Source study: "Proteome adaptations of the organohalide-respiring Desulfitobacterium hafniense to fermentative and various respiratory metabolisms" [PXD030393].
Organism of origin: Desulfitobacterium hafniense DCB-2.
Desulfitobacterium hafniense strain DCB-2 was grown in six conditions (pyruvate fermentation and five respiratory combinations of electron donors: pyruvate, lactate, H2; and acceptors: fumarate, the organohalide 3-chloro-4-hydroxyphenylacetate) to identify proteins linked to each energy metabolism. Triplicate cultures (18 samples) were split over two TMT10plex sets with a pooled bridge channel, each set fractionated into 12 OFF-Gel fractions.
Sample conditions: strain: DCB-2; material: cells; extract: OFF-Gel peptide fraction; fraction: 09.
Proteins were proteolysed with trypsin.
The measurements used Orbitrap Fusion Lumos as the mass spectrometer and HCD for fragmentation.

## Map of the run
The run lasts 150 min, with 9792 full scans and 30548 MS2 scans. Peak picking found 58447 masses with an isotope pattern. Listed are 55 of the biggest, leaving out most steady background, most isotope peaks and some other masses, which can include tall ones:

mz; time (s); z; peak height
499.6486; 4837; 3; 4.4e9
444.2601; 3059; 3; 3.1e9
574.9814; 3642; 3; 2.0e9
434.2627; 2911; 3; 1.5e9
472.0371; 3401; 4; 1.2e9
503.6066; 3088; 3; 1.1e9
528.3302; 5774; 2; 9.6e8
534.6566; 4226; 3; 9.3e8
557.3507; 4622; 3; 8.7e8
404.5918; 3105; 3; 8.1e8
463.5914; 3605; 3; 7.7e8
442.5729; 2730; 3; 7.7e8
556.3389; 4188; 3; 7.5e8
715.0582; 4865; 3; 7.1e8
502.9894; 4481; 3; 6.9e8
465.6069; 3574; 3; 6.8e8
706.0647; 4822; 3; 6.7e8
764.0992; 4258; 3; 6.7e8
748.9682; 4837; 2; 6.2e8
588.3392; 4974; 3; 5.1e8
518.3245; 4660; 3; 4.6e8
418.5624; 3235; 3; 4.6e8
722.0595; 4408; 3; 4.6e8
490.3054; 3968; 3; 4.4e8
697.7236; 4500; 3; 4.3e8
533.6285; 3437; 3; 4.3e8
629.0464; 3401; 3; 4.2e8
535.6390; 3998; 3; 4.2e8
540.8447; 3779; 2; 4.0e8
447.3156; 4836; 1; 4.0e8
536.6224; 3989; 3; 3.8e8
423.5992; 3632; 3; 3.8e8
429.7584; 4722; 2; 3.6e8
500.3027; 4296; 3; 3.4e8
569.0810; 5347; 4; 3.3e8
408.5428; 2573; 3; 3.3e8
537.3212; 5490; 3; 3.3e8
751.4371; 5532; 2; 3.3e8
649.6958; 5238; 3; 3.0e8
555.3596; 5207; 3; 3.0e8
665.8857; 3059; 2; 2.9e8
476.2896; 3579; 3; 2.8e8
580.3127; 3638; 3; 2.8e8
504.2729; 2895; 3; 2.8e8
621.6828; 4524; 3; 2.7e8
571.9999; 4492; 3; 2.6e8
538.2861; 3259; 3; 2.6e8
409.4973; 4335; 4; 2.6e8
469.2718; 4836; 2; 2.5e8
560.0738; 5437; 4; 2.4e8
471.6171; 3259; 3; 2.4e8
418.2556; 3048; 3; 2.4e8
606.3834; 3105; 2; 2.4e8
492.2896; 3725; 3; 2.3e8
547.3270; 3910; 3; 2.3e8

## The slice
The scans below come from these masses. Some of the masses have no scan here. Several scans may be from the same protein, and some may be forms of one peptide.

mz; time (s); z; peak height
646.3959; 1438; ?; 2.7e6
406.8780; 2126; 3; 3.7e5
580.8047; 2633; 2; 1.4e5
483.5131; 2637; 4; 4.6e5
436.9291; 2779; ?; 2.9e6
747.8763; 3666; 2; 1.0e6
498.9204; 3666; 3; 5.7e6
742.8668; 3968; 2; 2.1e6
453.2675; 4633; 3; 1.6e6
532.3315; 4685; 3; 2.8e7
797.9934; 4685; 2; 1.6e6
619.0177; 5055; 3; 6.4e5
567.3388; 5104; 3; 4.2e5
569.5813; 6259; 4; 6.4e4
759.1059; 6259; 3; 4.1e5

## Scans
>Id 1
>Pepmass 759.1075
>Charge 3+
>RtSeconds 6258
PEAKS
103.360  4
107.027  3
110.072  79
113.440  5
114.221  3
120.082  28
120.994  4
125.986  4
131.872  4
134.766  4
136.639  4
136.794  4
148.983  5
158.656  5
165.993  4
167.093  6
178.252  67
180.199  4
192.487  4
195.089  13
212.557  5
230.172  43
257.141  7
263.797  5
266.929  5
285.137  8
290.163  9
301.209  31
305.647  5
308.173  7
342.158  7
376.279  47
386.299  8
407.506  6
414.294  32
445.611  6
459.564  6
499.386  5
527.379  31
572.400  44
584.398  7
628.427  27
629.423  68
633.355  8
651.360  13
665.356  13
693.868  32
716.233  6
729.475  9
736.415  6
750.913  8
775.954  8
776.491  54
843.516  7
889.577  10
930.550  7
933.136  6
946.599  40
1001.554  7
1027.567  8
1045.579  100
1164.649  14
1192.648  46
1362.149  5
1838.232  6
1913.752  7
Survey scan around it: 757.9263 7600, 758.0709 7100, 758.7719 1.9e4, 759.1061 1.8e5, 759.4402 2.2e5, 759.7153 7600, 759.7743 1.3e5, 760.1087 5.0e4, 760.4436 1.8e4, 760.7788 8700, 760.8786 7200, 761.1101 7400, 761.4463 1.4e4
Ion assignments: 1045.579 (b(9)) | 110.072 (immonium H) | 629.423 (y(4)) | 776.491 (y(5)) | 376.279 (y(1)) | 1192.648 (b(10)) | 572.400 (y(3)) | 230.172 (tag ion) | 946.599 (y(7)) | 414.294 (b(2)) | 693.868 (b(12)^2) | 527.379 (b(3)) | 301.209 (b(1)) | 120.082 (immonium F) | 628.427 (b(4)) | 1164.649 (a(10)) | 195.089 (internal-HG) | 665.356 (b(11)^2) | 889.577 (y(6)) | 729.475 (b(5)) | 1027.567 (b(9)-H2O) | 386.299 (a(2)) | 285.137 (internal-FH) | 930.550 (b(8)) | 308.173 (internal-HGL) | 843.516 (b(7)) | 257.141 (internal-FH-CO) | 342.158 (internal-FHG) | 167.093 (internal-HG-CO) | 499.386 (a(3))
Putative peptide: [+229.1629]-AILTTGGSDFHGLFGPVK[+229.1629]
Confidence: 99%
From: PHP domain protein (Dhaf_2957, B8FYQ7)

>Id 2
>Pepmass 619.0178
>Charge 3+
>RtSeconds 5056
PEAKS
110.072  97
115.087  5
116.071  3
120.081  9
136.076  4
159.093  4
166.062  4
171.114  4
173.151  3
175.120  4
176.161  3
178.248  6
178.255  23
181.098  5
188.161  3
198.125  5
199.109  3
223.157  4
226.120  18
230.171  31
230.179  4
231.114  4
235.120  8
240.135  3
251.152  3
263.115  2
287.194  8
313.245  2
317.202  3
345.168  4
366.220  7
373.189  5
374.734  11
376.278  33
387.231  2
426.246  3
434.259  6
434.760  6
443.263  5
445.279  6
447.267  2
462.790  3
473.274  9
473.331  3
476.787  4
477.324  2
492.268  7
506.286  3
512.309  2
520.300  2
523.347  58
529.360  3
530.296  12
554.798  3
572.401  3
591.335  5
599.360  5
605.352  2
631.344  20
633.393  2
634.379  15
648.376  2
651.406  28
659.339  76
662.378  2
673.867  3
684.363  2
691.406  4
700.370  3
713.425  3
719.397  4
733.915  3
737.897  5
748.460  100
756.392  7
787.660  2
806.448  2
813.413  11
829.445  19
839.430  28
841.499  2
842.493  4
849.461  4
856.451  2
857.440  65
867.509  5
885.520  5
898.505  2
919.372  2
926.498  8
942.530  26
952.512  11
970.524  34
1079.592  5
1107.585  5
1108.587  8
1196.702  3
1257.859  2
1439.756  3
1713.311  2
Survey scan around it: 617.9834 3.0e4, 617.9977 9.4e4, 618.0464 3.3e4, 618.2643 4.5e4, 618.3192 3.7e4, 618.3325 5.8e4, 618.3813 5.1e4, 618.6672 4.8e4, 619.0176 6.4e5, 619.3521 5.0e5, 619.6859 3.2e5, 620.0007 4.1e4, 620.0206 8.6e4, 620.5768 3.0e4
Ion assignments: 748.460 (y(4)) | 110.072 (immonium H) | 659.339 (b(4)) | 857.440 (b(6)) | 523.347 (y(2)) | 970.524 (b(7)) | 376.278 (y(1)) | 230.171 (tag ion) | 839.430 (b(6)-H2O) | 651.406 (y(3)) | 942.530 (a(7)) | 631.344 (a(4)) | 829.445 (a(6)) | 226.120 (internal-PQ) | 634.379 (y(3)-NH3) | 530.296 (b(3)) | 952.512 (b(7)-H2O) | 374.734 (y(4)^2) | 120.081 (immonium F) | 473.274 (b(2)) | 287.194 (b(1)) | 235.120 (internal-HP) | 756.392 (b(5)) | 366.220 (y(4)-NH3^2) | 445.279 (a(2)) | 181.098 (internal-PT-H2O) | 198.125 (internal-PQ-CO) | 885.520 (y(5)) | 1079.592 (a(8)) | 443.263 (y(5)^2) | 1107.585 (b(8)) | 373.189 (internal-PQF) | 171.114 (internal-PT-CO) | 223.157 (internal-IH-CO) | 159.093 (immonium W) | 251.152 (internal-IH) | 1196.702 (y(8)) | 199.109 (internal-PT) | 633.393 (y(3)-H2O)
Putative peptide: [+229.1629]-GWGEPTIHPQFK[+229.1629]
Confidence: 99%
From: Radical SAM domain protein (Dhaf_4182, B8FTU8)

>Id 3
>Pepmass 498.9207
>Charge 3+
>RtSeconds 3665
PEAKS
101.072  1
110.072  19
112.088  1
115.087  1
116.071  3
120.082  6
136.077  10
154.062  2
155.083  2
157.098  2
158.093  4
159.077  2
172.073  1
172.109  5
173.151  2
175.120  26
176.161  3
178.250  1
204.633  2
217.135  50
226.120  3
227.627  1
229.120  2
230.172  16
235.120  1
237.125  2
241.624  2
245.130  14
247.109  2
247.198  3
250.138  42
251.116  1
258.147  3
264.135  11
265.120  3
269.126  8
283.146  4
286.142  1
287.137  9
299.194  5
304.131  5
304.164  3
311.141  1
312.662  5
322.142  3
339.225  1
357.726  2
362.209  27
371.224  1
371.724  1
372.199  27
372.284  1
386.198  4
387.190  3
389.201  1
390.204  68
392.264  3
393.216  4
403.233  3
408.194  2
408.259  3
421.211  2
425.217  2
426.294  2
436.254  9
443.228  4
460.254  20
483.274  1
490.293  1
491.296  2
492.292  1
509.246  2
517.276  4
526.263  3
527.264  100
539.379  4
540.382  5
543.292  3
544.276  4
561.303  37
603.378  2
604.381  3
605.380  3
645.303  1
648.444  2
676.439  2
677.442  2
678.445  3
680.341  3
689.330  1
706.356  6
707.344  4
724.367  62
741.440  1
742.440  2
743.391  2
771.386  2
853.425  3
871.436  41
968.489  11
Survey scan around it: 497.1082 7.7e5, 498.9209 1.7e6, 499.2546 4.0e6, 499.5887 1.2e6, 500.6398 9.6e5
Ion assignments: 527.264 (b(2)) | 390.204 (b(1)) | 724.367 (y(6)) | 217.135 (internal-PF-CO) | 871.436 (y(7)) | 561.303 (y(5)) | 362.209 (a(1)) | 175.120 (y(1)) | 460.254 (y(4)) | 110.072 (immonium H) | 230.172 (tag ion) | 245.130 (internal-PF) | 264.135 (b(2)^2) | 968.489 (y(8)) | 136.077 (immonium Y) | 287.137 (y(2)-NH3) | 120.082 (immonium F) | 706.356 (y(6)-H2O) | 312.662 (b(3)^2) | 304.131 (internal-YTG-H2O) | 544.276 (y(5)-NH3) | 158.093 (y(1)-NH3) | 386.198 (b(4)^2) | 283.146 (internal-FY-CO) | 443.228 (y(4)-NH3) | 707.344 (y(6)-NH3) | 304.164 (y(2)) | 258.147 (internal-TGV) | 322.142 (internal-YTG) | 403.233 (y(3)) | 853.425 (y(7)-H2O) | 543.292 (y(5)-H2O) | 265.120 (internal-YT) | 387.190 (internal-TGVQ[+0.9840]) | 771.386 (b(4)) | 229.120 (internal-VQ[+0.9840]) | 157.098 (internal-GV) | 743.391 (a(4)) | 408.194 (internal-PFY) | 247.109 (internal-YT-H2O) | 421.211 (internal-YTGV) | 509.246 (internal-PFYT) | 159.077 (internal-TG) | 237.125 (internal-YT-CO) | 311.141 (internal-FY) | 235.120 (internal-HP) | 286.142 (internal-GVQ[+0.9840]) | 112.088 (immonium R-NH3)
Putative peptide: [+229.1629]-C[+57.0215]HPFYTGVQ[+0.9840]R
Confidence: 99%
From: Large ribosomal subunit protein bL31 (rpmE, B8FZ78)

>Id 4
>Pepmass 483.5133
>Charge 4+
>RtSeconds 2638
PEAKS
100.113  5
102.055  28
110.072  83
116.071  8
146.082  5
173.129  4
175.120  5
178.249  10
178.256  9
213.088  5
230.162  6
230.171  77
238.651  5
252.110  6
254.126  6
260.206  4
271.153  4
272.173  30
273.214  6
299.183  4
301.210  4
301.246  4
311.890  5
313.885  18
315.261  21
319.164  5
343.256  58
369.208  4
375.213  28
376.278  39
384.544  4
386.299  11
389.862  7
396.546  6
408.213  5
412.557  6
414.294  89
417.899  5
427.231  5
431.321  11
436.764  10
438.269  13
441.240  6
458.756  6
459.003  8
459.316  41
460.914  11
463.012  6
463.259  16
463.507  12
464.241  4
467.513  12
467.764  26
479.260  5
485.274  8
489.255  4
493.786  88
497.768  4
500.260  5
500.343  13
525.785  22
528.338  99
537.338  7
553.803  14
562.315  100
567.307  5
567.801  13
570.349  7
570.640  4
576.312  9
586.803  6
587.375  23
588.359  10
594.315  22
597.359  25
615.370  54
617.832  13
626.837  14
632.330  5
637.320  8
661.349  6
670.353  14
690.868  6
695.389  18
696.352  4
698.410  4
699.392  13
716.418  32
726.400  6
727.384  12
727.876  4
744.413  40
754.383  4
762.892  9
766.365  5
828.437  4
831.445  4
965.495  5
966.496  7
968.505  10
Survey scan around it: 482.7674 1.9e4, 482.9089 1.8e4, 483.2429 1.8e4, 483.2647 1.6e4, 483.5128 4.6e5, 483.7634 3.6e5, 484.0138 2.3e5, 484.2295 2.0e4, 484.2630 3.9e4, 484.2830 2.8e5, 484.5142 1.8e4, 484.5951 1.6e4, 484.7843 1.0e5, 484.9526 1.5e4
Ion assignments: 562.315 (y(7)-CH4SO^2) | 528.338 (b(3)) | 414.294 (b(2)) | 493.786 (y(6)-CH4SO^2) | 110.072 (immonium H) | 230.171 (tag ion) | 343.256 (b(1)) | 615.370 (b(4)) | 459.316 (y(2)-CH4SO) | 744.413 (b(5)) | 376.278 (y(1)) | 716.418 (a(5)) | 102.055 (immonium E) | 467.764 (p-CH4SO^4 13C) | 597.359 (b(4)-H2O) | 587.375 (a(4)) | 594.315 (y(7)^2) | 525.785 (y(6)^2) | 315.261 (a(1)) | 500.343 (a(3)) | 567.801 (b(8)-NH3^2) | 727.384 (b(5)-NH3) | 467.513 (p-CH4SO^4) | 386.299 (a(2)) | 588.359 (y(3)-CH4SO) | 576.312 (b(8)^2) | 441.240 (b(6)^2) | 252.110 (internal-HN) | 396.546 (y(7)^3) | 726.400 (b(5)-H2O) | 427.231 (b(9)^3) | 567.307 (b(8)-H2O^2) | 408.213 (internal-HNR) | 479.260 (p-NH3^4) | 489.255 (b(7)-H2O^2) | 696.352 (b(10)-NH3^2) | 384.544 (b(8)^3) | 271.153 (internal-NR)
Putative peptide: [+229.1629]-LANSEHNRQEM[+15.9949]K[+229.1629]
Confidence: 99%
From: Radical SAM domain protein (Dhaf_4182, B8FTU8)

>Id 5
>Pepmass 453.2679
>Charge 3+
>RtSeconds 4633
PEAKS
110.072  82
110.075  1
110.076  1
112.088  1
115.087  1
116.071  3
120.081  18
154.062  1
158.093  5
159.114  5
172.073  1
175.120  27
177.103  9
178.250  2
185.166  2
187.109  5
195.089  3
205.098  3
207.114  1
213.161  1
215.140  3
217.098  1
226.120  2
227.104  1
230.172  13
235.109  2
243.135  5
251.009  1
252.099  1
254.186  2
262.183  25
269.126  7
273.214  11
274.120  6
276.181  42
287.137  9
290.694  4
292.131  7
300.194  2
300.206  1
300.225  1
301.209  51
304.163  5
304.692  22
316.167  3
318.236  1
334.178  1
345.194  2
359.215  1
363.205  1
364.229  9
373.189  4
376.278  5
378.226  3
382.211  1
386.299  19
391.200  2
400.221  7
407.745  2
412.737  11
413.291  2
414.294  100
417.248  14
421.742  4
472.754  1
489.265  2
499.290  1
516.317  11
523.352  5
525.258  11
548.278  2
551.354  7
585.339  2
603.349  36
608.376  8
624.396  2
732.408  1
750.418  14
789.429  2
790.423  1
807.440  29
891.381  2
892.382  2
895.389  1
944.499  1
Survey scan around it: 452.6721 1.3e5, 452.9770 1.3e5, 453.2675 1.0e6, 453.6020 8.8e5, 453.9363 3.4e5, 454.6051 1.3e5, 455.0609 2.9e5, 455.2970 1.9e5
Ion assignments: 414.294 (b(2)) | 110.072 (immonium H) | 301.209 (b(1)) | 276.181 (b(3)^2) | 603.349 (y(5)) | 807.440 (y(7)) | 175.120 (y(1)) | 304.692 (b(4)^2) | 386.299 (a(2)) | 120.081 (immonium F) | 417.248 (y(3)) | 750.418 (y(6)) | 230.172 (tag ion) | 273.214 (a(1)) | 412.737 (b(6)-H2O^2) | 516.317 (y(4)) | 287.137 (y(2)-NH3) | 177.103 (internal-GF-CO) | 608.376 (b(4)) | 551.354 (b(3)) | 292.131 (internal-GFS) | 400.221 (y(3)-NH3) | 274.120 (internal-GFS-H2O) | 304.163 (y(2)) | 243.135 (internal-IE) | 159.114 (internal-SV-CO) | 158.093 (y(1)-NH3) | 187.109 (internal-SV) | 421.742 (b(6)^2) | 316.167 (internal-FSV-H2O) | 205.098 (internal-GF) | 215.140 (internal-IE-CO) | 195.089 (internal-HG) | 378.226 (b(5)^2) | 789.429 (y(7)-H2O) | 300.194 (internal-SVI) | 185.166 (internal-VI-CO) | 235.109 (internal-FS) | 585.339 (y(5)-H2O) | 391.200 (internal-GFSV) | 112.088 (immonium R-NH3) | 217.098 (internal-FS-H2O) | 472.754 (y(8)^2) | 213.161 (internal-VI) | 334.178 (internal-FSV) | 732.408 (y(6)-H2O) | 944.499 (y(8)) | 207.114 (internal-FS-CO) | 499.290 (y(4)-NH3)
Putative peptide: [+229.1629]-ALHGFSVIER
Confidence: 99%
From: DNA 3'-5' helicase (Dhaf_0673, B8FVV2)

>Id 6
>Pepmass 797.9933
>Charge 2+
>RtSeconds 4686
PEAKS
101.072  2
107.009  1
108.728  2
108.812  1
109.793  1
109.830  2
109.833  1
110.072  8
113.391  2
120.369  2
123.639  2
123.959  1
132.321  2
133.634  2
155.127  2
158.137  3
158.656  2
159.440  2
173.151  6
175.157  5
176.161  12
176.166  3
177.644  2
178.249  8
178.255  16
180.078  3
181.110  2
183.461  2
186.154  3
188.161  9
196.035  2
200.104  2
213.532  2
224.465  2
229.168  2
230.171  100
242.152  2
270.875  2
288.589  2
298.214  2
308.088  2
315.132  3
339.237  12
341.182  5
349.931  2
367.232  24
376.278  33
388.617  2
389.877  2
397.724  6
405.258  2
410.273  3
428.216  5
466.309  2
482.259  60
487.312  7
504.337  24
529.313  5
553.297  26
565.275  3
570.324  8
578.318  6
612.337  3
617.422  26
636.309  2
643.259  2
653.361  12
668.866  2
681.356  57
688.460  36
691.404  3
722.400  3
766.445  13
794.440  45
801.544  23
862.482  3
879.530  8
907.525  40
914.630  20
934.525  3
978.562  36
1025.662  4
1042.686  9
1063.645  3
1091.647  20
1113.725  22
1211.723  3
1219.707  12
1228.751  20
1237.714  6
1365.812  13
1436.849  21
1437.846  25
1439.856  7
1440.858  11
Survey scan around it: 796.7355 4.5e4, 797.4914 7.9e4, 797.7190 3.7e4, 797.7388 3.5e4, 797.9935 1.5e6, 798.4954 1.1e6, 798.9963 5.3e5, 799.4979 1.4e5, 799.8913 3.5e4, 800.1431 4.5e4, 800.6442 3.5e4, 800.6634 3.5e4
Ion assignments: 230.171 (tag ion) | 482.259 (b(2)) | 681.356 (b(4)) | 794.440 (b(5)) | 907.525 (b(6)) | 688.460 (y(4)) | 978.562 (b(7)) | 376.278 (y(1)) | 617.422 (y(3)) | 553.297 (b(3)) | 367.232 (b(1)) | 504.337 (y(2)) | 801.544 (y(5)) | 1113.725 (y(8)) | 1091.647 (b(8)) | 1228.751 (y(9)) | 914.630 (y(6)) | 766.445 (a(5)) | 339.237 (a(1)) | 653.361 (a(4)) | 1219.707 (b(9)) | 1042.686 (y(7)) | 110.072 (immonium H) | 879.530 (a(6)) | 487.312 (y(2)-NH3) | 397.724 (b(5)^2) | 428.216 (internal-DAQL) | 1025.662 (y(7)-NH3) | 1063.645 (a(8)) | 315.132 (internal-DAQ) | 1211.723 (y(9)-NH3) | 200.104 (internal-AQ) | 298.214 (internal-LLA) | 101.072 (immonium Q) | 242.152 (internal-QL)
Putative peptide: [+229.1629]-HDAQLLALQK[+229.1629]
Confidence: 99%
From: Putative signal transduction protein with CBS and DRTGG domains (Dhaf_2409, B8FTK3)

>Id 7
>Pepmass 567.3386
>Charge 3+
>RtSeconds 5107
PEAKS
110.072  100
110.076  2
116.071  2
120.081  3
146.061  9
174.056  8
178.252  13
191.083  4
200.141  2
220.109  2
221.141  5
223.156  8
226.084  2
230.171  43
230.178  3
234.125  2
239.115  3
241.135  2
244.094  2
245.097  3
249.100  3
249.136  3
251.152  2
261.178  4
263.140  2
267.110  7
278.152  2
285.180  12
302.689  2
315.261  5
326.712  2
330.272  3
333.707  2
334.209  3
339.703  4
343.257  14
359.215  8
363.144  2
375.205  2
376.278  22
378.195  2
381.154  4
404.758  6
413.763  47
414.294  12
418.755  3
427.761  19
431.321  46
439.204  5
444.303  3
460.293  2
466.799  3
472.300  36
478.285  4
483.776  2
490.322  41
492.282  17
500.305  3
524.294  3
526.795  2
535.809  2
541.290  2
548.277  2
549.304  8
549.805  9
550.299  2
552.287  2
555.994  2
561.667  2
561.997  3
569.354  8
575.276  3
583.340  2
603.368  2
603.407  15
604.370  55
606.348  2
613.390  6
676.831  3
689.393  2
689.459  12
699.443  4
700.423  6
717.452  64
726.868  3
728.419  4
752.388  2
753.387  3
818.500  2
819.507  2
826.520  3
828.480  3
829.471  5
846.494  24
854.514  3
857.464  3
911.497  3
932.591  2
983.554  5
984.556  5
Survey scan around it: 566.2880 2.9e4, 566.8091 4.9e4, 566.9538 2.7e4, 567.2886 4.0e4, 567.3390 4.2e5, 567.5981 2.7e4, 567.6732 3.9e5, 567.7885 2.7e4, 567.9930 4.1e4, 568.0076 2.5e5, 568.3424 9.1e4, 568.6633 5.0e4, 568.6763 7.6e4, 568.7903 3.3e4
Ion assignments: 110.072 (immonium H) | 717.452 (b(4)) | 604.370 (b(3)) | 230.171 (tag ion) | 490.322 (y(2)) | 846.494 (y(5)) | 376.278 (y(1)) | 427.761 (b(5)^2) | 492.282 (b(6)^2) | 603.407 (y(3)) | 343.257 (b(1)) | 414.294 (b(2)) | 689.459 (a(4)) | 549.805 (b(7)^2 13C) | 223.156 (internal-LH-CO) | 549.304 (b(7)^2) | 267.110 (internal-HE) | 700.423 (y(4)-NH3) | 829.471 (y(5)-NH3) | 315.261 (a(1)) | 984.556 (b(6) 13C) | 983.554 (b(6)) | 699.443 (b(4)-H2O) | 381.154 (internal-HEN) | 828.480 (y(5)-H2O) | 418.755 (b(5)-H2O^2) | 854.514 (b(5)) | 239.115 (internal-HE-CO) | 561.997 (p-NH3^3 13C) | 826.520 (a(5)) | 249.100 (internal-HE-H2O) | 251.152 (internal-LH) | 244.094 (internal-EN) | 561.667 (p-NH3^3) | 226.084 (internal-EN-H2O) | 375.205 (internal-AW[+3.9949]L) | 363.144 (internal-HEN-H2O)
Putative peptide: [+229.1629]-LAW[+3.9949]LHENINK[+229.1629]
Confidence: 90%
From: DNA 3'-5' helicase (Dhaf_0673, B8FVV2)

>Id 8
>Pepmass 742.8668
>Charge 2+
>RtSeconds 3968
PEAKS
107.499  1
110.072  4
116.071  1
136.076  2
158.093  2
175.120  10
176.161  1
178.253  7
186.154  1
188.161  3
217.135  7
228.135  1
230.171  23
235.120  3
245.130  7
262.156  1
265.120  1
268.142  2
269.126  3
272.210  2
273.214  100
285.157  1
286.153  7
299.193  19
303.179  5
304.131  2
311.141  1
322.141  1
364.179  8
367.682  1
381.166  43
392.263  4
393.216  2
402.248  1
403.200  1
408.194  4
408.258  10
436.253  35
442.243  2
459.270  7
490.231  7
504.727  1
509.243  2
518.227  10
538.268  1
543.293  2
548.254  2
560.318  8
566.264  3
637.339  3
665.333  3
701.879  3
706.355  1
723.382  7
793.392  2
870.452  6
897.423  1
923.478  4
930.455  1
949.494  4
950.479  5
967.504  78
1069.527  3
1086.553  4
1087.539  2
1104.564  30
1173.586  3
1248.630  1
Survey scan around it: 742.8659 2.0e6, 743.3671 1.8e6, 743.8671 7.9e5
Ion assignments: 967.504 (y(8)) | 381.166 (b(1)) | 1104.564 (y(9)) | 230.171 (tag ion) | 175.120 (y(1)) | 518.227 (b(2)) | 560.318 (y(5)) | 245.130 (internal-PF) | 286.153 (y(2)-NH3) | 490.231 (a(2)) | 723.382 (y(6)) | 459.270 (y(4)) | 217.135 (internal-PF-CO) | 870.452 (y(7)) | 950.479 (y(8)-NH3) | 303.179 (y(2)) | 408.194 (internal-PFY) | 110.072 (immonium H) | 1086.553 (y(9)-H2O) | 949.494 (y(8)-H2O) | 235.120 (internal-HP) | 566.264 (internal-PFYTG) | 665.333 (internal-PFYTGV) | 442.243 (y(4)-NH3) | 1087.539 (y(9)-NH3) | 136.076 (immonium Y) | 304.131 (internal-YTG-H2O) | 509.243 (internal-PFYT) | 543.293 (y(5)-NH3) | 158.093 (y(1)-NH3) | 322.141 (internal-YTG) | 706.355 (y(6)-NH3) | 402.248 (y(3)) | 311.141 (internal-FY) | 265.120 (internal-YT) | 504.727 (b(6)-H2O^2) | 285.157 (internal-GVQ) | 228.135 (internal-VQ)
Putative peptide: [+229.1629]-C[+47.9847]HPFYTGVQR
Confidence: 90%
From: Large ribosomal subunit protein bL31 (rpmE, B8FZ78)

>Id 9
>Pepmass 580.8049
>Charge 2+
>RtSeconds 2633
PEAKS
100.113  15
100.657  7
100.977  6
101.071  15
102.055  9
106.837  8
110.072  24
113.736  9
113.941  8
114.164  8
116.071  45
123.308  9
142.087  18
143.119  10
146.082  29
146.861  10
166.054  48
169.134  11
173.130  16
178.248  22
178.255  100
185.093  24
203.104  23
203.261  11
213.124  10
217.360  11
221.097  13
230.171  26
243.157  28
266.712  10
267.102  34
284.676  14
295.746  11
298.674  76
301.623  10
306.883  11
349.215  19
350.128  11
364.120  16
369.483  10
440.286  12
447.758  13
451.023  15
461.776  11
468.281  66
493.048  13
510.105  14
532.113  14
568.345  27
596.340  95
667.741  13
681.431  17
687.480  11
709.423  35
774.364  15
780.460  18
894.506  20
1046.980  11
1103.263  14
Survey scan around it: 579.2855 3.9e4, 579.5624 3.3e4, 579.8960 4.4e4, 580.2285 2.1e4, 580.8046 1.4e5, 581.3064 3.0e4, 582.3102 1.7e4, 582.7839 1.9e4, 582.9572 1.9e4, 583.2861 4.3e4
Ion assignments: 596.340 (b(3)) | 468.281 (b(2)) | 166.054 (y(1)) | 709.423 (b(4)) | 267.102 (y(2)) | 568.345 (a(3)) | 230.171 (tag ion) | 110.072 (immonium H) | 203.104 (y(2)-CH4SO) | 894.506 (b(6)) | 780.460 (b(5)) | 681.431 (a(4)) | 364.120 (y(3)-NH3) | 101.071 (immonium Q) | 447.758 (b(6)^2) | 440.286 (a(2)) | 102.055 (y(1)-CH4SO)
Putative peptide: [+229.1629]-THQIANTM[+15.9949]
Confidence: 99%
From: Twitching motility protein (Dhaf_3527, B8FQ84)

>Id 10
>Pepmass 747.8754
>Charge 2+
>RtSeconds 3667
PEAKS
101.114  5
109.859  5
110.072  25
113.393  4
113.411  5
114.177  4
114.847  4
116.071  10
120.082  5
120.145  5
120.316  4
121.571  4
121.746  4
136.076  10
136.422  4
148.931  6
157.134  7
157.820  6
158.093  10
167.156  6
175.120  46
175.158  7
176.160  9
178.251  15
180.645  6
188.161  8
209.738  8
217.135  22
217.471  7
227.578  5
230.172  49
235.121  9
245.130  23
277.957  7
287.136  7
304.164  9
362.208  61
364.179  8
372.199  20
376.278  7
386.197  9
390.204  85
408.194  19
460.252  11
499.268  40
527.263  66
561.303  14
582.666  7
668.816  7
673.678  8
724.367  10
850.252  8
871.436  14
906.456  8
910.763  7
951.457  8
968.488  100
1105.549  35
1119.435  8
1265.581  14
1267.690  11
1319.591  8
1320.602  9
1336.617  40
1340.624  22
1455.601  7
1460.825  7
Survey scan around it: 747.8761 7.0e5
Same neutral mass as scan 3, at another charge and at about the same time. The peaks in common include scan 3's b(2), y(1), y(2), y(4), y(5), y(6), y(7) and y(8).
Ion assignments: 968.488 (y(8)) | 390.204 (b(1)) | 527.263 (b(2)) | 362.208 (a(1)) | 230.172 (tag ion) | 175.120 (y(1)) | 499.268 (a(2)) | 1105.549 (y(9)) | 110.072 (immonium H) | 245.130 (internal-PF) | 217.135 (internal-PF-CO) | 408.194 (internal-PFY) | 561.303 (y(5)) | 871.436 (y(7)) | 460.252 (y(4)) | 136.076 (immonium Y) | 158.093 (y(1)-NH3) | 724.367 (y(6)) | 235.121 (internal-HP) | 304.164 (y(2)) | 951.457 (y(8)-NH3) | 287.136 (y(2)-NH3) | 120.082 (immonium F)
Putative peptide: [+229.1629]-C[+57.0215]HPFYTGVQ[+0.9840]R
Confidence: 99%
From: Large ribosomal subunit protein bL31 (rpmE, B8FZ78)

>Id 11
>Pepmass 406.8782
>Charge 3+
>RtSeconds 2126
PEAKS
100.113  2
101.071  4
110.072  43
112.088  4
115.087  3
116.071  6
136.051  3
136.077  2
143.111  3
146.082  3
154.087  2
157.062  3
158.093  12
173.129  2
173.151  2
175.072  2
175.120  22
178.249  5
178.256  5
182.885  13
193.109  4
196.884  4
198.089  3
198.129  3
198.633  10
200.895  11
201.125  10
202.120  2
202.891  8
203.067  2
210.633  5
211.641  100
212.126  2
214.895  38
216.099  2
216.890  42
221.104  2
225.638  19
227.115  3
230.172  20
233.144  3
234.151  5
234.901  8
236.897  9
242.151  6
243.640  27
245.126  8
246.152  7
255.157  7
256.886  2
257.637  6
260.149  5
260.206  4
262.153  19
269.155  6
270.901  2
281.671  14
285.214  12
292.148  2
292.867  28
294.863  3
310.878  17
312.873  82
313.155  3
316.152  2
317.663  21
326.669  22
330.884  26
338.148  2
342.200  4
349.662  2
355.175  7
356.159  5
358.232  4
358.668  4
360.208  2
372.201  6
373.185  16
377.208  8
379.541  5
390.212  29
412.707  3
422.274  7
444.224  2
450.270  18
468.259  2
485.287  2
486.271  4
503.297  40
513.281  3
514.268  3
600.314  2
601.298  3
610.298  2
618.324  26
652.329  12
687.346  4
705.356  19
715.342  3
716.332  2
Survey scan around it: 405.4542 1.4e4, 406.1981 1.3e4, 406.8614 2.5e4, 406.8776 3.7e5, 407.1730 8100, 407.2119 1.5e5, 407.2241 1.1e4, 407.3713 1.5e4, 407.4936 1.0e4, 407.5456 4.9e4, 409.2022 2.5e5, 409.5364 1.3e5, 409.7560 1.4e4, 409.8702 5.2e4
Ion assignments: 110.072 (immonium H) | 503.297 (y(4)) | 390.212 (y(3)) | 243.640 (y(4)-NH3^2) | 618.324 (y(5)) | 175.120 (y(1)) | 230.172 (tag ion) | 705.356 (y(6)) | 262.153 (y(2)) | 450.270 (b(2)-CH4SO) | 373.185 (y(3)-NH3) | 158.093 (y(1)-NH3) | 652.329 (b(4)-CH4SO) | 245.126 (y(2)-NH3) | 377.208 (b(1)) | 372.201 (y(3)-H2O) | 257.637 (b(2)^2) | 101.071 (immonium Q) | 112.088 (immonium R-NH3) | 486.271 (a(2)) | 687.346 (y(6)-H2O) | 358.668 (b(4)^2) | 412.707 (y(7)-H2O^2) | 514.268 (b(2)) | 601.298 (b(3)) | 716.332 (b(4)) | 292.148 (b(3)-H2O^2) | 349.662 (b(4)-H2O^2) | 316.152 (internal-SDL) | 485.287 (y(4)-H2O) | 600.314 (y(5)-H2O)
Putative peptide: [+229.1629]-M[+15.9949]HSDLQSR
Confidence: 99%
From: PHP domain protein (Dhaf_2957, B8FYQ7)

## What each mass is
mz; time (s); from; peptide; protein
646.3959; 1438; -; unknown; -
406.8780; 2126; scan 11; [+229.1629]-M[+15.9949]HSDLQSR; PHP domain protein (B8FYQ7)
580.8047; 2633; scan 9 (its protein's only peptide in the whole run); [+229.1629]-THQIANTM[+15.9949]; Twitching motility protein (B8FQ84) (rests on one peptide)
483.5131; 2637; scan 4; [+229.1629]-LANSEHNRQEM[+15.9949]K[+229.1629]; Radical SAM domain protein (B8FTU8)
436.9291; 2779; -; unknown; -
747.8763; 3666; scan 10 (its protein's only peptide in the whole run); [+229.1629]-C[+57.0215]HPFYTGVQ[+0.9840]R; rpmE (rests on one peptide)
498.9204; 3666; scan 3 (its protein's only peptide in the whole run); [+229.1629]-C[+57.0215]HPFYTGVQ[+0.9840]R; rpmE (rests on one peptide)
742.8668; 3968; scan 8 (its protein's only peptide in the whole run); [+229.1629]-C[+47.9847]HPFYTGVQR; rpmE (rests on one peptide)
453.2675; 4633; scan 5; [+229.1629]-ALHGFSVIER; DNA 3'-5' helicase (B8FVV2)
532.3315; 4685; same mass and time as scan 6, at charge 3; [+229.1629]-HDAQLLALQK[+229.1629]; Putative signal transduction protein with CBS and DRTGG domains (B8FTK3)
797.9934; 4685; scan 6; [+229.1629]-HDAQLLALQK[+229.1629]; Putative signal transduction protein with CBS and DRTGG domains (B8FTK3)
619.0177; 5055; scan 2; [+229.1629]-GWGEPTIHPQFK[+229.1629]; Radical SAM domain protein (B8FTU8)
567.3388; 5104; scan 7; [+229.1629]-LAW[+3.9949]LHENINK[+229.1629]; DNA 3'-5' helicase (B8FVV2)
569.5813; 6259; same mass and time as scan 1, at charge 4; [+229.1629]-AILTTGGSDFHGLFGPVK[+229.1629]; PHP domain protein (B8FYQ7)
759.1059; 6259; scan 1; [+229.1629]-AILTTGGSDFHGLFGPVK[+229.1629]; PHP domain protein (B8FYQ7)

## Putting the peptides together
- Scans 1 and 11: 2 peptides of PHP domain protein (Dhaf_2957, B8FYQ7). These scans cover residues 88-95 and 241-258 of its 280 residues.
- Scans 2 and 4: 2 peptides of Radical SAM domain protein (Dhaf_4182, B8FTU8). These scans cover residues 21-32 and 94-105 of its 367 residues.
- Scans 5 and 7: 2 peptides of DNA 3'-5' helicase (Dhaf_0673, B8FVV2). These scans cover residues 226-235 and 637-646 of its 695 residues.